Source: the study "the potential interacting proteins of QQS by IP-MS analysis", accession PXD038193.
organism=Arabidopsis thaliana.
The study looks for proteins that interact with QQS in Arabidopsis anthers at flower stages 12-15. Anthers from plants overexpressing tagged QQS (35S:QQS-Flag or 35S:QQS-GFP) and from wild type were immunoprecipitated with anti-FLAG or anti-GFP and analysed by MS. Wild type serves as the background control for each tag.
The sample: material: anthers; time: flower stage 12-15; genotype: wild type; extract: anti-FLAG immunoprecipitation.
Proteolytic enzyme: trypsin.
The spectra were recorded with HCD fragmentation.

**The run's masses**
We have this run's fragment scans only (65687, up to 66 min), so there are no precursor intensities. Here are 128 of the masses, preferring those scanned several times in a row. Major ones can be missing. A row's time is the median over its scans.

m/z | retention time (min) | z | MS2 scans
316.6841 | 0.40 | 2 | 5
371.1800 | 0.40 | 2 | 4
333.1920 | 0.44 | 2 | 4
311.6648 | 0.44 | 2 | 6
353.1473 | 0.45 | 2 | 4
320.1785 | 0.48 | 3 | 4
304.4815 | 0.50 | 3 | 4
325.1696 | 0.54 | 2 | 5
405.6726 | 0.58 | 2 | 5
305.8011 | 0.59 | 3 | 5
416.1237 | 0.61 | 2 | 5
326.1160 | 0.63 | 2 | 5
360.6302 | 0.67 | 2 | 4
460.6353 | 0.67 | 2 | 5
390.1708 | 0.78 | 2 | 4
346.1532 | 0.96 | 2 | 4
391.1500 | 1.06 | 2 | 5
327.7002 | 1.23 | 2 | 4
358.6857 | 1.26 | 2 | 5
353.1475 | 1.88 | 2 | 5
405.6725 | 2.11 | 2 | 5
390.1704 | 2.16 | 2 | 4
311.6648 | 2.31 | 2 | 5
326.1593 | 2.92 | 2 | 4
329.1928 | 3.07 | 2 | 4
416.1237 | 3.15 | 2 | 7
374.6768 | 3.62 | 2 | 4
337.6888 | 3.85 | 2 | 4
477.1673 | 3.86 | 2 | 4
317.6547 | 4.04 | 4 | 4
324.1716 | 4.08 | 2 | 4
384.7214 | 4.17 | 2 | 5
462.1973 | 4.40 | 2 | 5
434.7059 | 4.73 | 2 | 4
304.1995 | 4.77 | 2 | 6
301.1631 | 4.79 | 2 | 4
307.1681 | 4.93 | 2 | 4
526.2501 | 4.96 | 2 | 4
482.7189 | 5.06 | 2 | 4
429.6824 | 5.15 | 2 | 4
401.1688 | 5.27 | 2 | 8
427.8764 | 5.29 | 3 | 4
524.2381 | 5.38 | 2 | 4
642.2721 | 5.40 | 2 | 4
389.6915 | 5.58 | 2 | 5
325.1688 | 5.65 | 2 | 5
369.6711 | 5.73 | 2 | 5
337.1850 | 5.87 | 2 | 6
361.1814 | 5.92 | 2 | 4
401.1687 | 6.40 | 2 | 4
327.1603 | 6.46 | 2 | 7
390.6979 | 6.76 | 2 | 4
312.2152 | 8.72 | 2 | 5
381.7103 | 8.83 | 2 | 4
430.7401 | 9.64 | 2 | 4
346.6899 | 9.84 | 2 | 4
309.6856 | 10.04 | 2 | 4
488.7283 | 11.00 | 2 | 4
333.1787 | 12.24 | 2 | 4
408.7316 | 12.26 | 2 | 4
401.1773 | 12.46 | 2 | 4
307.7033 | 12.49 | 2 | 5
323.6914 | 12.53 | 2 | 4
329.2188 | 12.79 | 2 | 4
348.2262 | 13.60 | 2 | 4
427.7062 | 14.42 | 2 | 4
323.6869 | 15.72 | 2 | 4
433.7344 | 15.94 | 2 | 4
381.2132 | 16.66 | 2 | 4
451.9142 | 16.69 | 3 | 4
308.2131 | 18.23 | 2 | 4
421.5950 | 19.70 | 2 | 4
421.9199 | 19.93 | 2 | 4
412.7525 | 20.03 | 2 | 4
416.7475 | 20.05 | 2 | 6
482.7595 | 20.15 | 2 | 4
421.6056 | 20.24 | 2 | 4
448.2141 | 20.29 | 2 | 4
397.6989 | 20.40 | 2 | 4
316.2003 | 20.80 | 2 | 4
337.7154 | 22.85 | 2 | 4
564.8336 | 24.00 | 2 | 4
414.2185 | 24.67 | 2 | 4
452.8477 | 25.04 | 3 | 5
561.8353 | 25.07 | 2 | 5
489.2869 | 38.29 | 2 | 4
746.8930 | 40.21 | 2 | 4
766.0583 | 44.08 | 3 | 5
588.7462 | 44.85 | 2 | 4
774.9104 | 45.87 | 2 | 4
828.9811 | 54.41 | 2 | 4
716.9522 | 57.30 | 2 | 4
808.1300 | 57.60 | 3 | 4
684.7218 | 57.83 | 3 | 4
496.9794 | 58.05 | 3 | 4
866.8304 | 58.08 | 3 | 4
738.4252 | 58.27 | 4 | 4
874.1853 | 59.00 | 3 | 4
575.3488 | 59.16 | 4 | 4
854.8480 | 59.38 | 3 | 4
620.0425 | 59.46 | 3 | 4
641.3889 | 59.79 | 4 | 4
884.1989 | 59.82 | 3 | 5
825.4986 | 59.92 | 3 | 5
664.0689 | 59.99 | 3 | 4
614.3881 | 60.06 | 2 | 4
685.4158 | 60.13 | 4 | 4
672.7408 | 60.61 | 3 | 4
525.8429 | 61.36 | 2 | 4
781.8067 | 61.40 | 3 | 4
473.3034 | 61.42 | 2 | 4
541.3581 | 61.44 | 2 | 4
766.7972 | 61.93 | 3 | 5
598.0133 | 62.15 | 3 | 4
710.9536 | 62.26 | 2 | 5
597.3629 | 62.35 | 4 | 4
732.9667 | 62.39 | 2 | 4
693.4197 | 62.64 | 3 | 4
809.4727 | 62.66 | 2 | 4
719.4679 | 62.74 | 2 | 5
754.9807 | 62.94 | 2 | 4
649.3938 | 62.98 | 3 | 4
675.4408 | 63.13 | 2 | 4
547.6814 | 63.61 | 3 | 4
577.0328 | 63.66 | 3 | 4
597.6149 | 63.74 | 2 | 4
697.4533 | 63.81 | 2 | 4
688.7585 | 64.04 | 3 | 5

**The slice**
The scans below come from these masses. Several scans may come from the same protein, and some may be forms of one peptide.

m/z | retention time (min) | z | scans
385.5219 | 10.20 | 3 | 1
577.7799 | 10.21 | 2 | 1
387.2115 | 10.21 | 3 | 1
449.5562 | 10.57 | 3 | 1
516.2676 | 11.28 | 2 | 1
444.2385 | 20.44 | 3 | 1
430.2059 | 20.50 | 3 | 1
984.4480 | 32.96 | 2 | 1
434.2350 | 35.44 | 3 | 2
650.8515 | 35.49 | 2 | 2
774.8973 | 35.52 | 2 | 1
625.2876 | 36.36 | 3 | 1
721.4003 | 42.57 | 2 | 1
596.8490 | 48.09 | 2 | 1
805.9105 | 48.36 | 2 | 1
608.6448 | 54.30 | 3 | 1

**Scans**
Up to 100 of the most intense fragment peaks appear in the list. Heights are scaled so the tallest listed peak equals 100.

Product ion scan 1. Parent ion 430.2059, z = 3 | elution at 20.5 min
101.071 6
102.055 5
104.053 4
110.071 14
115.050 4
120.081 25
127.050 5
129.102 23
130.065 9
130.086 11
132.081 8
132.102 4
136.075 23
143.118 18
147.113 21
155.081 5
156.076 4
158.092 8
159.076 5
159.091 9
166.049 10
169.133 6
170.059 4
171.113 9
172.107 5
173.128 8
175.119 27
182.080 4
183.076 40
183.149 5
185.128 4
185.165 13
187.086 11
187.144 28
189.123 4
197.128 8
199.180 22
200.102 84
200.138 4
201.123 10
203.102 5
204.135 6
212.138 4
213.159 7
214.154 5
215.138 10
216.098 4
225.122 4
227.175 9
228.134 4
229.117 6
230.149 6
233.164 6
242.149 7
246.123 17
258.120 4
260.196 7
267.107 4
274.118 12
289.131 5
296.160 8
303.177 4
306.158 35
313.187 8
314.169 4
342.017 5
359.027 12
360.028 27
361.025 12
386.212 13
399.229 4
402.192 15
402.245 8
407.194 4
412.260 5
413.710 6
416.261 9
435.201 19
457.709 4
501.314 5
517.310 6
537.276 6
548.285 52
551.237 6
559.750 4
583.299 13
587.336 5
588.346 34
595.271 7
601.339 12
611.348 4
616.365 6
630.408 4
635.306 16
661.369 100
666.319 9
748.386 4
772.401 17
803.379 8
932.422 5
Fragment matches: Q immonium at 101.071, E immonium at 102.055, H immonium at 110.071, F immonium at 120.081, a(2) at 143.118, y(1)-NH3 at 158.092, W immonium at 159.091, b(2) at 171.113, y(1) at 175.119, y(6)^2 at 402.192, y(7)-H2O^2 at 457.709, y(4) at 537.276, y(8)-NH3^2 at 551.237, y(8)^2 at 559.750, y(9)^2 at 595.271, y(5) at 666.319, y(6) at 803.379, y(7) at 932.422
Candidate: VAWEHEQFSR
Match confidence: 90%
From: Nicalin (At3g44330, A0A654FDL4)

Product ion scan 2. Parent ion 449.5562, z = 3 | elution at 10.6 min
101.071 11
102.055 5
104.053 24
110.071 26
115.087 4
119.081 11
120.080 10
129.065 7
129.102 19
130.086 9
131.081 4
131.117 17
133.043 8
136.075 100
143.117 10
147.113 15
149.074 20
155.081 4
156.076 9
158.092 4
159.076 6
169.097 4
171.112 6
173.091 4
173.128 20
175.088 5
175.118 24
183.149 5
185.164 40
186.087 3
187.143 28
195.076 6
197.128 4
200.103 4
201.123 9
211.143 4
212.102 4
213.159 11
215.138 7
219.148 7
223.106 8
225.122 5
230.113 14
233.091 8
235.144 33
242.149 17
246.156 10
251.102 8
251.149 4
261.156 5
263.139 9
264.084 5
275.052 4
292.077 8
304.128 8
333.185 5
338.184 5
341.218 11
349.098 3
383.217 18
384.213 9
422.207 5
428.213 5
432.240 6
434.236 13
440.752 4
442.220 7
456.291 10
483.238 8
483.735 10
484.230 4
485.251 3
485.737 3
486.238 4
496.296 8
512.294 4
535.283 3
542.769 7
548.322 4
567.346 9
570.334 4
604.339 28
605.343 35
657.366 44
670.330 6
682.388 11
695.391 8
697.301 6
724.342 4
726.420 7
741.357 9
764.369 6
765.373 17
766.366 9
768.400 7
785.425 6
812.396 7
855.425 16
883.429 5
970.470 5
Fragment matches: Q immonium at 101.071, H immonium at 110.071, C(cam) immonium at 133.043, Y immonium at 136.075, y(1)-NH3 at 158.092, y(1) at 175.118, a(2) at 235.144, y(2) at 246.156, b(2) at 263.139, y(3) at 383.217, y(7)^2 at 428.213, y(8)-NH3^2 at 483.735, y(4) at 496.296, y(9)^2 at 542.769, y(5) at 567.346, y(6) at 695.391, y(7) at 855.425
Candidate: VYTQC(+57.02)QAIHAR
Match confidence: 90%
From: Leucine aminopeptidase (LKHA4, Q9FY49)

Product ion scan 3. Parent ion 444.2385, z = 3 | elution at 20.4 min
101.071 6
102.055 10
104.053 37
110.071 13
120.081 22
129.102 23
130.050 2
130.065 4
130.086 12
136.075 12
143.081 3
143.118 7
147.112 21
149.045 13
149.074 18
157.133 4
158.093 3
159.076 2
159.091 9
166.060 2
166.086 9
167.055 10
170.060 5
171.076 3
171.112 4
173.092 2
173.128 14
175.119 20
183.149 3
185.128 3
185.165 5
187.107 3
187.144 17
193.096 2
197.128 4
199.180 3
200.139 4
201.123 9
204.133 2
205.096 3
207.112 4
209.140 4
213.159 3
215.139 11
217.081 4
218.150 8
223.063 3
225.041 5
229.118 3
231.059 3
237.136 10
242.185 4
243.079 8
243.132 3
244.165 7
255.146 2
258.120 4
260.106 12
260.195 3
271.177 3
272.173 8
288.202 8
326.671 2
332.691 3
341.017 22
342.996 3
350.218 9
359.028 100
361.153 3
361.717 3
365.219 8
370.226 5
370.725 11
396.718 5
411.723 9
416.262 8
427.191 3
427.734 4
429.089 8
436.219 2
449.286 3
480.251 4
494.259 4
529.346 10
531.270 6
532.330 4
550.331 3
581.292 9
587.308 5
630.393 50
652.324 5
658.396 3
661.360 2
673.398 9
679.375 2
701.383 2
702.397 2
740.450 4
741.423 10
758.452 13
Fragment matches: E immonium at 102.055, H immonium at 110.071, F immonium at 120.081, y(1)-H2O at 129.102, y(1)-NH3 at 130.086, y(1) at 147.112, a(2) at 185.165, y(2)-H2O at 200.139, y(2)-NH3 at 201.123, b(2) at 213.159, y(2) at 218.150, y(6)^2 at 326.671, b(3) at 350.218, y(3) at 365.219, b(4) at 449.286, y(4) at 494.259, b(5) at 550.331, y(5) at 581.292, y(6) at 652.324, b(6)-H2O at 661.360, b(6) at 679.375
Candidate: IVHVTEASEFAK
Match confidence: 99%
From: Putative esterase-like protein (F14F18_80, Q9LYI2)

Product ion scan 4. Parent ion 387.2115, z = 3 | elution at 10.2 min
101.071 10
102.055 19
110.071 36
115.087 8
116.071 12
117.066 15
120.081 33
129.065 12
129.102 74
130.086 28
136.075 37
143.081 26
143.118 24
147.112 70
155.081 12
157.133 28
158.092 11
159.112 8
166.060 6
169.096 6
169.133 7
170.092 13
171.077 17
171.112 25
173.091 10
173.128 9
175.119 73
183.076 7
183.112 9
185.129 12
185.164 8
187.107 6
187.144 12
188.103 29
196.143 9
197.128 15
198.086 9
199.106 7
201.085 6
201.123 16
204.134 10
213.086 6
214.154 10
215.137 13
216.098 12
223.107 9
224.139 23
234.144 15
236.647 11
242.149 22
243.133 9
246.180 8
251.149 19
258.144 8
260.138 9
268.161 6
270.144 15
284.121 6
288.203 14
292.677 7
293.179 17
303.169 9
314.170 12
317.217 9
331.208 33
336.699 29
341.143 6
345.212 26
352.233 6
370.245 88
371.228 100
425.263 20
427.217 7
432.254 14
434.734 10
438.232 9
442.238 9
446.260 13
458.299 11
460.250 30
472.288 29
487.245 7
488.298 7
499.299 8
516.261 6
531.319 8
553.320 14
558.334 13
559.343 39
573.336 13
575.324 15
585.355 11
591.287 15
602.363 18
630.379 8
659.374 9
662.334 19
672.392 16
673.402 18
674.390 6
Fragment matches: Q immonium at 101.071, H immonium at 110.071, Y immonium at 136.075, y(1)-NH3 at 158.092, y(1) at 175.119, y(2) at 288.203, y(3) at 425.263, y(7)^2 at 434.734, y(8)^2 at 516.261, y(4) at 553.320
Candidate: KYSDIQHIR
Match confidence: 90%
From: Phosphoglucan phosphatase DSP4, chloroplastic (DSP4, Q9FEB5)

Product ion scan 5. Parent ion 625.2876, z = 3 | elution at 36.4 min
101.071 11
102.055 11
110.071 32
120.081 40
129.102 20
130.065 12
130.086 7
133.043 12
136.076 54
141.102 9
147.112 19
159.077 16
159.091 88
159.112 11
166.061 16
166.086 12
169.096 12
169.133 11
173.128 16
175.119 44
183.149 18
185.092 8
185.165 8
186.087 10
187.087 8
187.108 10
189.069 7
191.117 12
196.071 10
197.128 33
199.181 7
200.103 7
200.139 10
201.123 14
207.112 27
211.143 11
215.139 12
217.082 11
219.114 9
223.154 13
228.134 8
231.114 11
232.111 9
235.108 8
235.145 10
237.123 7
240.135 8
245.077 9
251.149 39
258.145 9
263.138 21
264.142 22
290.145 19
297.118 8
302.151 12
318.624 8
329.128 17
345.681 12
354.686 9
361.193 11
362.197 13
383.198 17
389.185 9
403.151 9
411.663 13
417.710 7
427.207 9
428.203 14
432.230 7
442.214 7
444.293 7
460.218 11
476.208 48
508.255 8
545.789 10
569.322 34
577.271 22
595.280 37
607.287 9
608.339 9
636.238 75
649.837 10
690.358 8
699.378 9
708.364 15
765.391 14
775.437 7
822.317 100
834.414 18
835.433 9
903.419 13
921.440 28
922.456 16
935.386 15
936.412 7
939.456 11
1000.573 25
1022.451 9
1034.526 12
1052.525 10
Fragment matches: E immonium at 102.055, H immonium at 110.071, C(cam) immonium at 133.043, W immonium at 159.091, internal-SL-CO at 173.128, y(1) at 175.119, internal-SL at 201.123, internal-ED-CO at 217.082, a(2) at 223.154, internal-GSL-H2O at 240.135, internal-ED at 245.077, b(2) at 251.149, internal-GSL at 258.145, y(2) at 290.145, y(5)^2 at 318.624, b(7)-H2O^2 at 345.681, b(7)^2 at 354.686, b(8)^2 at 383.198, y(6)-NH3^2 at 403.151, y(6)^2 at 411.663, b(9)-H2O^2 at 417.710, y(4) at 476.208, b(5) at 508.255, b(6)-H2O at 577.271, b(6) at 595.280, y(5) at 636.238, b(7)-H2O at 690.358, b(7) at 708.364, b(8) at 765.391, y(6) at 822.317, b(9)-H2O at 834.414, b(10)-H2O at 921.440, b(10) at 939.456, b(11)-H2O at 1034.526, b(11) at 1052.525
Candidate: HLEAGSLGSSLWC(+57.02)GEDR
Match confidence: 99%
From: Leucine aminopeptidase (LKHA4, Q9FY49)

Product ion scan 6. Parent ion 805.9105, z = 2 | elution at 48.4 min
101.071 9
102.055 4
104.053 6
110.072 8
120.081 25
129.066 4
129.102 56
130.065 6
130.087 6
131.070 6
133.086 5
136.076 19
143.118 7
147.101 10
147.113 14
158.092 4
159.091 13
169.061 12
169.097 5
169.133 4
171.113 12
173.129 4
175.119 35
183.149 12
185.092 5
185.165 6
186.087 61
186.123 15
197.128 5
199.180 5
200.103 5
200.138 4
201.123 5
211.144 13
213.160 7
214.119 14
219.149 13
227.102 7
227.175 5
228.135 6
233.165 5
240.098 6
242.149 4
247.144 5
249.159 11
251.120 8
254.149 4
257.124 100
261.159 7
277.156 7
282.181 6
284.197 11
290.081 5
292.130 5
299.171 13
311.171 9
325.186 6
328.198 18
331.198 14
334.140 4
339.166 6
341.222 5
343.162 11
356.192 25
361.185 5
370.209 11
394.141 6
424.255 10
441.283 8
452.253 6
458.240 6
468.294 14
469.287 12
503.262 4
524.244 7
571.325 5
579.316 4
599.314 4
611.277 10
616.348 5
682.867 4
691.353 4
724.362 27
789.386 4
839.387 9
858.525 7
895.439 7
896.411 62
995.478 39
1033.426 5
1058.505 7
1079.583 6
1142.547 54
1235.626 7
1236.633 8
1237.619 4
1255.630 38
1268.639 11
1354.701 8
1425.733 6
Fragment matches: Q immonium at 101.071, F immonium at 120.081, Y immonium at 136.076, internal-AV-CO at 143.118, a(2) at 158.092, b(2)-NH3 at 169.061, internal-AV at 171.113, internal-LS-CO at 173.129, y(1) at 175.119, internal-VL-CO at 185.165, b(2) at 186.087, internal-QA at 200.103, internal-LS at 201.123, internal-VL at 213.160, internal-FV-CO at 219.149, internal-LF-CO at 233.165, b(3)-NH3 at 240.098, internal-FV at 247.144, b(3) at 257.124, internal-LF at 261.159, internal-AVL at 284.197, internal-QAV at 299.171, a(4) at 328.198, b(4)-NH3 at 339.166, b(4) at 356.192, y(3) at 361.185, b(5)-NH3 at 452.253, y(4) at 524.244, b(6)-NH3 at 599.314, y(5) at 611.277, b(6) at 616.348, y(6) at 724.362, y(7) at 839.387, y(8) at 896.411, y(9) at 995.478, y(10) at 1142.547, y(11)-H2O at 1237.619, y(11) at 1255.630, y(12) at 1354.701, y(13) at 1425.733
Candidate: GQAVLFVGDLSYADR
Match confidence: 99%
From: Fe(3+)-Zn(2+) purple acid phosphatase 12 (PAP12, Q38924)

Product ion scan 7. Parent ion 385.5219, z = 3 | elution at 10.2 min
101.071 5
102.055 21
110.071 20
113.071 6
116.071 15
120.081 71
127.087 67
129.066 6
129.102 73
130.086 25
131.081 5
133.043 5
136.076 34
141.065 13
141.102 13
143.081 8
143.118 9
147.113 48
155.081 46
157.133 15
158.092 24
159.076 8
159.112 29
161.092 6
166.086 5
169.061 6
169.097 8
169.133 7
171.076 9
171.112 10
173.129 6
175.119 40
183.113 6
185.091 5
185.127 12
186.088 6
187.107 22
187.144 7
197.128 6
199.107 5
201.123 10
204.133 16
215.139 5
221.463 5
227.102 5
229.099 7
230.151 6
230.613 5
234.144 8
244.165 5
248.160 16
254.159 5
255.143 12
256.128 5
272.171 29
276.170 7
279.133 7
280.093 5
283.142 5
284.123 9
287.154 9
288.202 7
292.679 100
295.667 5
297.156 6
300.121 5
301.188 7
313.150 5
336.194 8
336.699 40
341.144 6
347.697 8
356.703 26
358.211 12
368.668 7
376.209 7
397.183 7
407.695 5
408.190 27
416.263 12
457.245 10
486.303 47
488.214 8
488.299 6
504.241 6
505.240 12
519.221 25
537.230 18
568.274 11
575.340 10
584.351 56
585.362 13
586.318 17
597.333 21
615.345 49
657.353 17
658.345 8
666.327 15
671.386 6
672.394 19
Fragment matches: E immonium at 102.055, y(2)-NH3^2 at 116.071, F immonium at 120.081, y(1)-H2O at 129.102, y(1)-NH3 at 130.086, C(cam) immonium at 133.043, y(1) at 147.113, y(2)-H2O at 230.151, y(2) at 248.160, b(2) at 276.170, y(3) at 408.190, b(4)-NH3 at 488.214, y(8)^2 at 504.241, b(4) at 505.240, y(4)-H2O at 519.221, y(4) at 537.230
Candidate: FKDNLEC(+57.02)TK
Match confidence: 99%
From: Leucine aminopeptidase (LKHA4, Q9FY49)

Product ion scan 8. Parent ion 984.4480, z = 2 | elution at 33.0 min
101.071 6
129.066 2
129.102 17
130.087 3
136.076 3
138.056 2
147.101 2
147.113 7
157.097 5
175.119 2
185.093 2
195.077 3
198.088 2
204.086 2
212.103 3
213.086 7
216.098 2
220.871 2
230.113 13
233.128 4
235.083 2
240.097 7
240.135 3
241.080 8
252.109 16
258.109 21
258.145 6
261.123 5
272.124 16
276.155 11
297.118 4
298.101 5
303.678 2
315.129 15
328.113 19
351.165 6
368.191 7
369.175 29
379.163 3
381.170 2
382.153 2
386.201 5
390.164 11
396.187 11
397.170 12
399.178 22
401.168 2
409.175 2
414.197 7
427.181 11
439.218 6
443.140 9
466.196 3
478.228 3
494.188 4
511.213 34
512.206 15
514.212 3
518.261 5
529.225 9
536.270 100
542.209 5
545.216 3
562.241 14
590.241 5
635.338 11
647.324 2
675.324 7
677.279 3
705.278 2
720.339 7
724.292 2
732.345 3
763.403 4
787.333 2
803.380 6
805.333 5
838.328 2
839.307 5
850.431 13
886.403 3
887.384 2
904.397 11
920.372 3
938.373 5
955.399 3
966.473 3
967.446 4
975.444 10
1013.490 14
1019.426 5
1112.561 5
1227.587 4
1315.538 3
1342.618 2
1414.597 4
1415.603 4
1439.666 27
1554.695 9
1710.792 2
Fragment matches: a(1) at 101.071, y(1)-H2O at 129.102, y(1)-NH3 at 130.087, Y immonium at 136.076, y(1) at 147.113, internal-GV at 157.097, internal-DP-CO at 185.093, internal-SQ-H2O at 198.088, internal-DP at 213.086, internal-SQ at 216.098, a(2) at 230.113, internal-PY-CO at 233.128, b(2)-H2O at 240.097, b(2)-NH3 at 241.080, b(2) at 258.109, y(2)-H2O at 258.145, internal-PY at 261.123, internal-GVD at 272.124, y(2) at 276.155, b(3)-H2O at 297.118, b(3)-NH3 at 298.101, b(3) at 315.129, internal-DPD at 328.113, internal-GVDP at 369.175, internal-YSQ at 379.163, a(4) at 386.201, internal-PYE at 390.164, b(4)-H2O at 396.187, b(4)-NH3 at 397.170, internal-EGVD at 401.168, b(4) at 414.197, internal-VDPD at 427.181, y(3) at 439.218, internal-DPDD at 443.140, internal-VYSQ at 478.228, b(5)-H2O at 511.213, y(4)-H2O at 518.261, b(5) at 529.225, y(4) at 536.270, internal-PDDVY at 590.241, y(5) at 635.338, internal-PDDVYS at 677.279, y(12)^2 at 720.339, y(6) at 763.403, b(8)-H2O at 838.328, b(8)-NH3 at 839.307, y(7) at 850.431, b(9)-NH3 at 938.373, b(9) at 955.399, precursor-H2O^2 at 975.444, y(8) at 1013.490, y(9) at 1112.561, y(10) at 1227.587, b(12)-H2O at 1315.538, y(11) at 1342.618, b(13)-H2O at 1414.597, b(13)-NH3 at 1415.603, y(12) at 1439.666, y(13) at 1554.695, y(15) at 1710.792
Candidate: QEGVDPDDVYSQVPYEK
Match confidence: 99%
From: Leucine aminopeptidase (LKHA4, Q9FY49)

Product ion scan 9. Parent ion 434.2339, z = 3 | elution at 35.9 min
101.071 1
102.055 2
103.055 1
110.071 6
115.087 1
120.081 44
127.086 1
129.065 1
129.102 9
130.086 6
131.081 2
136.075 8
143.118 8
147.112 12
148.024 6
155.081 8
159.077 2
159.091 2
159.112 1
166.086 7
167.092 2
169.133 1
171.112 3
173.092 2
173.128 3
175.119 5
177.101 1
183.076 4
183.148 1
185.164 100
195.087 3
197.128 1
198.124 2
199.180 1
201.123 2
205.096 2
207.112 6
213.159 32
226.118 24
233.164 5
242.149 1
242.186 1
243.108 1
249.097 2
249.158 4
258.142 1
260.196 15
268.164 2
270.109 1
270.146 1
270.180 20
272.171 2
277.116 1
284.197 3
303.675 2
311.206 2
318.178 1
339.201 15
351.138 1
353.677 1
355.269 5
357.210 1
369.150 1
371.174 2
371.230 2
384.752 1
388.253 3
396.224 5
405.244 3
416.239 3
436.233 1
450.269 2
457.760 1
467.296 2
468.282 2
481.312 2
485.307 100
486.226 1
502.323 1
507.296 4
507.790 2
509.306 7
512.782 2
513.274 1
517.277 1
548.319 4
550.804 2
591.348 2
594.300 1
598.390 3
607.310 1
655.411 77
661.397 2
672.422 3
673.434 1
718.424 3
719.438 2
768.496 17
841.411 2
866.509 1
Fragment matches: a(1) at 102.055, H immonium at 110.071, F immonium at 120.081, y(1)-H2O at 129.102, y(1)-NH3 at 130.086, internal-AS-CO at 131.081, internal-GL-CO at 143.118, y(1) at 147.112, internal-AS at 159.077, internal-GH-CO at 167.092, internal-GL at 171.112, a(2) at 173.092, internal-FG-CO at 177.101, b(2)-H2O at 183.076, internal-GH at 195.087, internal-FG at 205.096, y(2)-H2O at 242.186, y(2) at 260.196, b(3)-H2O at 270.109, internal-GLL at 284.197, y(3)-H2O at 371.230, y(7)^2 at 405.244, y(4)-NH3 at 485.307, y(4) at 502.323, y(9)^2 at 507.296, y(10)^2 at 550.804, y(5)-NH3 at 598.390, y(6)-NH3 at 655.411, y(6) at 672.422, y(8) at 866.509
Candidate: EASFGHGLLEIK
Match confidence: 99%
From: Fe(3+)-Zn(2+) purple acid phosphatase 12 (PAP12, Q38924)

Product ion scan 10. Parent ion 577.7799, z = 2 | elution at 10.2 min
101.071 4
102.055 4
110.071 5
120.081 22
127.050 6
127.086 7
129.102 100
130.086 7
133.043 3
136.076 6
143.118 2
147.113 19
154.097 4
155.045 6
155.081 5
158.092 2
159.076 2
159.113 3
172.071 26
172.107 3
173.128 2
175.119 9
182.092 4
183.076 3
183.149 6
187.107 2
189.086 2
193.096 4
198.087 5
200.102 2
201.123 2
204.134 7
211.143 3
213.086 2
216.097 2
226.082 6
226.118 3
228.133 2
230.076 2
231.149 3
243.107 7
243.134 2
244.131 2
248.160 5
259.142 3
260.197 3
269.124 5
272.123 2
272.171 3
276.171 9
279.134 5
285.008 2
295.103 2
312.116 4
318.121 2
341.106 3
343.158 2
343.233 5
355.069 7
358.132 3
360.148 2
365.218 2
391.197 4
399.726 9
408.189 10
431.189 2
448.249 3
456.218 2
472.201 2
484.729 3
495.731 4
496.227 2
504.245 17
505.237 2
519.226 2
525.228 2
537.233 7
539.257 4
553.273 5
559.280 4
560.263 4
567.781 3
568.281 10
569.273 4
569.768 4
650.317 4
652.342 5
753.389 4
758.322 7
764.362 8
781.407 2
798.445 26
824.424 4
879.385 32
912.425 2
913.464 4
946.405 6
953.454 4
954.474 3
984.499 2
Same neutral mass as scan 7, at another charge and at about the same time. Shared peaks include scan 7's b(2), b(4), y(1), y(2), y(3), y(4) and y(8)^2.
Fragment matches: E immonium at 102.055, F immonium at 120.081, y(1)-H2O at 129.102, y(1)-NH3 at 130.086, C(cam) immonium at 133.043, y(1) at 147.113, y(2) at 248.160, b(2)-NH3 at 259.142, b(2) at 276.171, b(3) at 391.197, y(3) at 408.189, y(7)-H2O^2 at 431.189, internal-DNLE at 472.201, y(8)-NH3^2 at 495.731, y(8)^2 at 504.245, b(4) at 505.237, y(4)-H2O at 519.226, y(4) at 537.233, y(5) at 650.317, y(6) at 764.362, y(7) at 879.385
Candidate: FKDNLEC(+57.02)TK
Match confidence: 99%
From: Leucine aminopeptidase (LKHA4, Q9FY49)

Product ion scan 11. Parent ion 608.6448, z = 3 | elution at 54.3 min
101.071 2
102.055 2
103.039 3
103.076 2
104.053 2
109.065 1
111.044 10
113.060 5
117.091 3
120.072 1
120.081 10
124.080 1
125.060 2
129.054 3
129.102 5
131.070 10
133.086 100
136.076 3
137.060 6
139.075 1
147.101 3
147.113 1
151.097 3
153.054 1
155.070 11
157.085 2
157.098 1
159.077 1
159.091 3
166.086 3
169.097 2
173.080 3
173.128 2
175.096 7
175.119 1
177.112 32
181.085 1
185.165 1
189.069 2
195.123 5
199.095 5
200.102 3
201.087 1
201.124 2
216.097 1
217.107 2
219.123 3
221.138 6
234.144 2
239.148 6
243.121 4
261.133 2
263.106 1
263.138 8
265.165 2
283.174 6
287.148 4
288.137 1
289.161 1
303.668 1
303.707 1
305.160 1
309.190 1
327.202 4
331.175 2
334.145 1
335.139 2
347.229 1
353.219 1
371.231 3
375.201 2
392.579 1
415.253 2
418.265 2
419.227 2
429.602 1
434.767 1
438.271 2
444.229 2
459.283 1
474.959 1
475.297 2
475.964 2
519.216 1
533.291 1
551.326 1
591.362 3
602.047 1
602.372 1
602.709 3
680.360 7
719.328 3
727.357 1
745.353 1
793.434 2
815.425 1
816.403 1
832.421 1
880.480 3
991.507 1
Fragment matches: Q immonium at 101.071, E immonium at 102.055, M immonium at 104.053, F immonium at 120.081, y(1)-H2O at 129.102, y(1) at 147.113, b(2) at 189.069, y(4)-NH3^2 at 201.124, y(2) at 234.144, b(3) at 288.137, y(3) at 347.229, y(4) at 418.265, b(5) at 444.229, y(5) at 533.291, y(6) at 680.360, b(8) at 745.353, y(8) at 880.480, y(9)-NH3 at 991.507
Candidate: MGVGVTAEAQSIFDALSK
Match confidence: 90%
From: AD domain-containing protein (At1g24050, A0A178WHV7)

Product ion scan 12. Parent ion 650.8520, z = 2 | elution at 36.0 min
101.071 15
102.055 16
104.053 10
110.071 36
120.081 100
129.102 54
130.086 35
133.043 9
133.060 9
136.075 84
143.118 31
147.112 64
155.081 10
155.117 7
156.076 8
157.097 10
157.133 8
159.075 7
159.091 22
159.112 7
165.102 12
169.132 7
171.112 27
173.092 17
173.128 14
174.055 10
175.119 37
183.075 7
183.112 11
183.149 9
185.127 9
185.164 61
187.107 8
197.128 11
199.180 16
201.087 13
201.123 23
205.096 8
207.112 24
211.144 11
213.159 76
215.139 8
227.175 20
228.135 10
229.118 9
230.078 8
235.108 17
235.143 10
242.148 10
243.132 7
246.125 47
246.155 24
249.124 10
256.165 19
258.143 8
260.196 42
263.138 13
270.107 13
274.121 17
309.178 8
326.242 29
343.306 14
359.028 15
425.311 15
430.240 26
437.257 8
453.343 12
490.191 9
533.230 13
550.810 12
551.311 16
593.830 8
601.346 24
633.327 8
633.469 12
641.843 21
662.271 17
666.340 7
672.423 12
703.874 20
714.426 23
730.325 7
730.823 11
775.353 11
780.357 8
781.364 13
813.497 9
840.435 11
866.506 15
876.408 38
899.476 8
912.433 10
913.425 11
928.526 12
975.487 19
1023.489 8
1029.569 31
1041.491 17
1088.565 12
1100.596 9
Same neutral mass as scan 9, at another charge and at about the same time. Recurring here: that scan's y(1), y(2), y(6), y(8) and y(10)^2.
Fragment matches: a(1) at 102.055, H immonium at 110.071, F immonium at 120.081, y(1)-H2O at 129.102, y(1)-NH3 at 130.086, y(1) at 147.112, a(2) at 173.092, b(2)-H2O at 183.075, b(2) at 201.087, y(2) at 260.196, b(3)-H2O at 270.107, y(10)^2 at 550.810, y(10)^2+i at 551.311, precursor-H2O^2 at 641.843, y(6) at 672.423, b(8)-H2O at 781.364, y(8) at 866.506, b(10)-H2O at 1023.489, b(10) at 1041.491, y(10) at 1100.596
Candidate: EASFGHGLLEIK
Match confidence: 90%
From: Fe(3+)-Zn(2+) purple acid phosphatase 12 (PAP12, Q38924)

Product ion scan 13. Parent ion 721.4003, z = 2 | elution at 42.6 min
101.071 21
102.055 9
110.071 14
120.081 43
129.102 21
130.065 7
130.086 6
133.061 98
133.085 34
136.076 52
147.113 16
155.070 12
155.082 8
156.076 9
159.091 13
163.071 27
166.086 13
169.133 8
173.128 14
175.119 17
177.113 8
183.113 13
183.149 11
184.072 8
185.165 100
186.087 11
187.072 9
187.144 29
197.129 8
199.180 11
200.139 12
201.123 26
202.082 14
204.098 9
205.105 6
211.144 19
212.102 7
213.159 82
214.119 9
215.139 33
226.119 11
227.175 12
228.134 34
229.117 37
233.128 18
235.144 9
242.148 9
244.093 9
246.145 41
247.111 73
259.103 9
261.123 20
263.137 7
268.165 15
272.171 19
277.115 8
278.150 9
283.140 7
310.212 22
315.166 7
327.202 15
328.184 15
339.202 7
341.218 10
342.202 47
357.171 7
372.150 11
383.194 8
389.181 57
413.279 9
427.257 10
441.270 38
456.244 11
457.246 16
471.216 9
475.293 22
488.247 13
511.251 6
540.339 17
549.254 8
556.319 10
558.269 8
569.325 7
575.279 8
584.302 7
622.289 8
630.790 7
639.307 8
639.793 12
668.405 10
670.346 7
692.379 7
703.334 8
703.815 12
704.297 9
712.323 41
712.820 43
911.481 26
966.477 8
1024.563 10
Fragment matches: Q immonium at 101.071, E immonium at 102.055, y(1) at 133.061, a(2) at 185.165, b(2) at 213.159, y(2)-H2O at 228.134, y(2)-NH3 at 229.117, internal-GAD at 244.093, y(2) at 246.145, internal-VVQ at 327.202, internal-VEV at 328.184, b(3) at 342.202, internal-QGAD at 372.150, a(4) at 413.279, internal-VEVV at 427.257, b(4) at 441.270, internal-EVVQ at 456.244, b(5) at 540.339, b(9) at 911.481, b(10) at 1024.563
Candidate: IVEVVQGADIATLN
Match confidence: 99%
From: Leucine aminopeptidase (LKHA4, Q9FY49)

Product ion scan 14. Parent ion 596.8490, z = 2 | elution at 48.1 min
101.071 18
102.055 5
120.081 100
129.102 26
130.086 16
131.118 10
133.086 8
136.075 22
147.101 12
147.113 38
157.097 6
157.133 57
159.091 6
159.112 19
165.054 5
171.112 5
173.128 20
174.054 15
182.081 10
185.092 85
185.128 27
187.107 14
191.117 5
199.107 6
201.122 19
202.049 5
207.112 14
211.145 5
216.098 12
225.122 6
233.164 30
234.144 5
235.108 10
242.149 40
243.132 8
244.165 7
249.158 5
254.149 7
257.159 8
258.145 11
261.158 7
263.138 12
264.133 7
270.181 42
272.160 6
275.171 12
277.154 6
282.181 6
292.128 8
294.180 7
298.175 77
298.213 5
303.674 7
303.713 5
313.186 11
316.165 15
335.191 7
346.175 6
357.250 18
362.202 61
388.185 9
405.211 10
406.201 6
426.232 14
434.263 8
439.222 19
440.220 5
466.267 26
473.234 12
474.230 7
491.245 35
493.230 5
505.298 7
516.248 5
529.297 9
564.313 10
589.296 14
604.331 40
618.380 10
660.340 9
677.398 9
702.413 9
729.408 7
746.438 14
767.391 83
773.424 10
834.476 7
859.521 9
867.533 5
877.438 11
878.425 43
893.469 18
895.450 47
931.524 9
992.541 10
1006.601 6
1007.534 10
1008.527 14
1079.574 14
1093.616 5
Fragment matches: Q immonium at 101.071, F immonium at 120.081, y(1)-H2O at 129.102, y(1)-NH3 at 130.086, y(1) at 147.113, a(2) at 159.112, b(2) at 187.107, y(2) at 234.144, b(3)-H2O at 316.165, y(3) at 335.191, y(4) at 434.263, y(5) at 505.298, y(6) at 618.380, y(7)-NH3 at 729.408, y(7) at 746.438, y(8) at 859.521, y(9) at 1006.601, y(10) at 1093.616
Candidate: VSFLQLAVTSK
Match confidence: 99%
From: Leucine aminopeptidase (LKHA4, Q9FY49)

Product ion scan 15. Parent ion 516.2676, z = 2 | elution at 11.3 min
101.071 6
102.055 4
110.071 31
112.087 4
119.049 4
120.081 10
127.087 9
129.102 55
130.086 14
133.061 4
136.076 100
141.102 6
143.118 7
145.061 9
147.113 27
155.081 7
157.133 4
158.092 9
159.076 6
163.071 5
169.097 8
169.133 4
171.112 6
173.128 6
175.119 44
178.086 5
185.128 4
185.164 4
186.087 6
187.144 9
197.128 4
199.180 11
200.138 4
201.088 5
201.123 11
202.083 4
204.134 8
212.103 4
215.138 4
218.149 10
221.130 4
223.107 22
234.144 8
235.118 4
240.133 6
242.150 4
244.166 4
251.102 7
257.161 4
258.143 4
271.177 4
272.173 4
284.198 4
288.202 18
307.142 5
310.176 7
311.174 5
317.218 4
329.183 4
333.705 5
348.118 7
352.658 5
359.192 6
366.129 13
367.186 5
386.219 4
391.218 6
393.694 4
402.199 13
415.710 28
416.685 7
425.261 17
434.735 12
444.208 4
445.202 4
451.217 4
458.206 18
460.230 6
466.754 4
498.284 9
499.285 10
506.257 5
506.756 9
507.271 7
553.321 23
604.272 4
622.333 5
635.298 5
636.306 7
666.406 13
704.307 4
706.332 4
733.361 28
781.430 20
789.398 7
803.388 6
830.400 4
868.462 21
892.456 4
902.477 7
Compared with scan 4, the neutral mass is about 128.09 Da lighter. Shared peaks include scan 4's y(1), y(2), y(3), y(4) and y(7)^2.
Fragment matches: Q immonium at 101.071, H immonium at 110.071, R-NH3 immonium at 112.087, Y immonium at 136.076, y(1)-NH3 at 158.092, y(1) at 175.119, a(2) at 223.107, b(2) at 251.102, y(2)-NH3 at 271.177, y(2) at 288.202, y(5)^2 at 333.705, b(3)-H2O at 348.118, b(3) at 366.129, y(6)^2 at 391.218, y(3) at 425.261, y(7)^2 at 434.735, internal-SDIQ at 444.208, y(4) at 553.321, y(5) at 666.406, y(6) at 781.430, y(7) at 868.462
Candidate: YSDIQHIR
Match confidence: 99%
From: Phosphoglucan phosphatase DSP4, chloroplastic (DSP4, Q9FEB5)

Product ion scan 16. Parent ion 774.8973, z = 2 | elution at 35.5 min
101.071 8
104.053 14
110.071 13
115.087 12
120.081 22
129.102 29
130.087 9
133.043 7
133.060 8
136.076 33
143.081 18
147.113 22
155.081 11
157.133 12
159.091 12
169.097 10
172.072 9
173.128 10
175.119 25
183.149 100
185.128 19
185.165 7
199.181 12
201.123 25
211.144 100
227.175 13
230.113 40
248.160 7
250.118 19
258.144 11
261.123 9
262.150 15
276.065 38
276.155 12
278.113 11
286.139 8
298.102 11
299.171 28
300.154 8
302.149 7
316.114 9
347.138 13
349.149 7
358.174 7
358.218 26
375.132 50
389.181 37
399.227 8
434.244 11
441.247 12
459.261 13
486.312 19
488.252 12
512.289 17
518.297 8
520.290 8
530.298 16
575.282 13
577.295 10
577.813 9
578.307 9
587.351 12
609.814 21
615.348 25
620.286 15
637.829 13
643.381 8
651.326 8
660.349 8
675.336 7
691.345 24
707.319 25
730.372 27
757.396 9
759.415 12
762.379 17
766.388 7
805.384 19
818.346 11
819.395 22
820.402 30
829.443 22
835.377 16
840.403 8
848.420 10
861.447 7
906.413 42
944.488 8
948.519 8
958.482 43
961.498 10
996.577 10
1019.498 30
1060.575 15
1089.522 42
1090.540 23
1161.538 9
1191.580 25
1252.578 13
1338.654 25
Fragment matches: Q immonium at 101.071, F immonium at 120.081, y(1)-H2O at 129.102, y(1)-NH3 at 130.087, y(1) at 147.113, a(2) at 183.149, b(2) at 211.144, y(2)-H2O at 258.144, y(2) at 276.155, b(4)-H2O at 441.247, b(4) at 459.261, b(5)-H2O at 512.289, b(5) at 530.298, y(6) at 620.286, b(6) at 643.381, y(7) at 707.319, precursor-NH3^2 at 766.388, y(8)-NH3 at 818.346, y(8) at 835.377, y(9) at 906.413, y(10) at 1019.498, y(11) at 1090.540, y(12) at 1191.580, y(13) at 1338.654
Candidate: PLFTALAQSGGTEEK
Match confidence: 99%
From: Leucine aminopeptidase (LKHA4, Q9FY49)

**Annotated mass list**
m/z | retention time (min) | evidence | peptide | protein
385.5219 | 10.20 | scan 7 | FKDNLEC(+57.02)TK | LKHA4
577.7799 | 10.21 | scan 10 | FKDNLEC(+57.02)TK | LKHA4
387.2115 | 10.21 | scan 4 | KYSDIQHIR | DSP4
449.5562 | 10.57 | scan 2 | VYTQC(+57.02)QAIHAR | LKHA4
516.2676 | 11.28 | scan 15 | YSDIQHIR | DSP4
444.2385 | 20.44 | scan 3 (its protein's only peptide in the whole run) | IVHVTEASEFAK | Putative esterase-like protein (Q9LYI2) (rests on one peptide)
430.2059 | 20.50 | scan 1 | VAWEHEQFSR | Nicalin (A0A654FDL4)
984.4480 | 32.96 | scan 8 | QEGVDPDDVYSQVPYEK | LKHA4
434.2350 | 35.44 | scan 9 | EASFGHGLLEIK | PAP12
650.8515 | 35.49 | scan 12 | EASFGHGLLEIK | PAP12
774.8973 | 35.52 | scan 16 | PLFTALAQSGGTEEK | LKHA4
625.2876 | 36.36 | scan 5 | HLEAGSLGSSLWC(+57.02)GEDR | LKHA4
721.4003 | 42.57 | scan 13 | IVEVVQGADIATLN | LKHA4
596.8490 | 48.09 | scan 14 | VSFLQLAVTSK | LKHA4
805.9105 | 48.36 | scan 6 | GQAVLFVGDLSYADR | PAP12
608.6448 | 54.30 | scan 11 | MGVGVTAEAQSIFDALSK | AD domain-containing protein (A0A178WHV7)

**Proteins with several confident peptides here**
- Scans 2, 5, 7, 8, 10, 13, 14 and 16: 7 peptides of Leucine aminopeptidase (LKHA4, Q9FY49). These scans cover residues 125-135, 181-197, 342-355, 370-378, 383-399, 539-549 and 572-586 of its 616 residues.
- Scans 4 and 15: 2 peptides of Phosphoglucan phosphatase DSP4, chloroplastic (DSP4, Q9FEB5). These scans cover residues 153-161 of its 379 residues.
- Scans 6, 9 and 12: 2 peptides of Fe(3+)-Zn(2+) purple acid phosphatase 12 (PAP12, Q38924). These scans cover residues 189-203 and 417-428 of its 469 residues.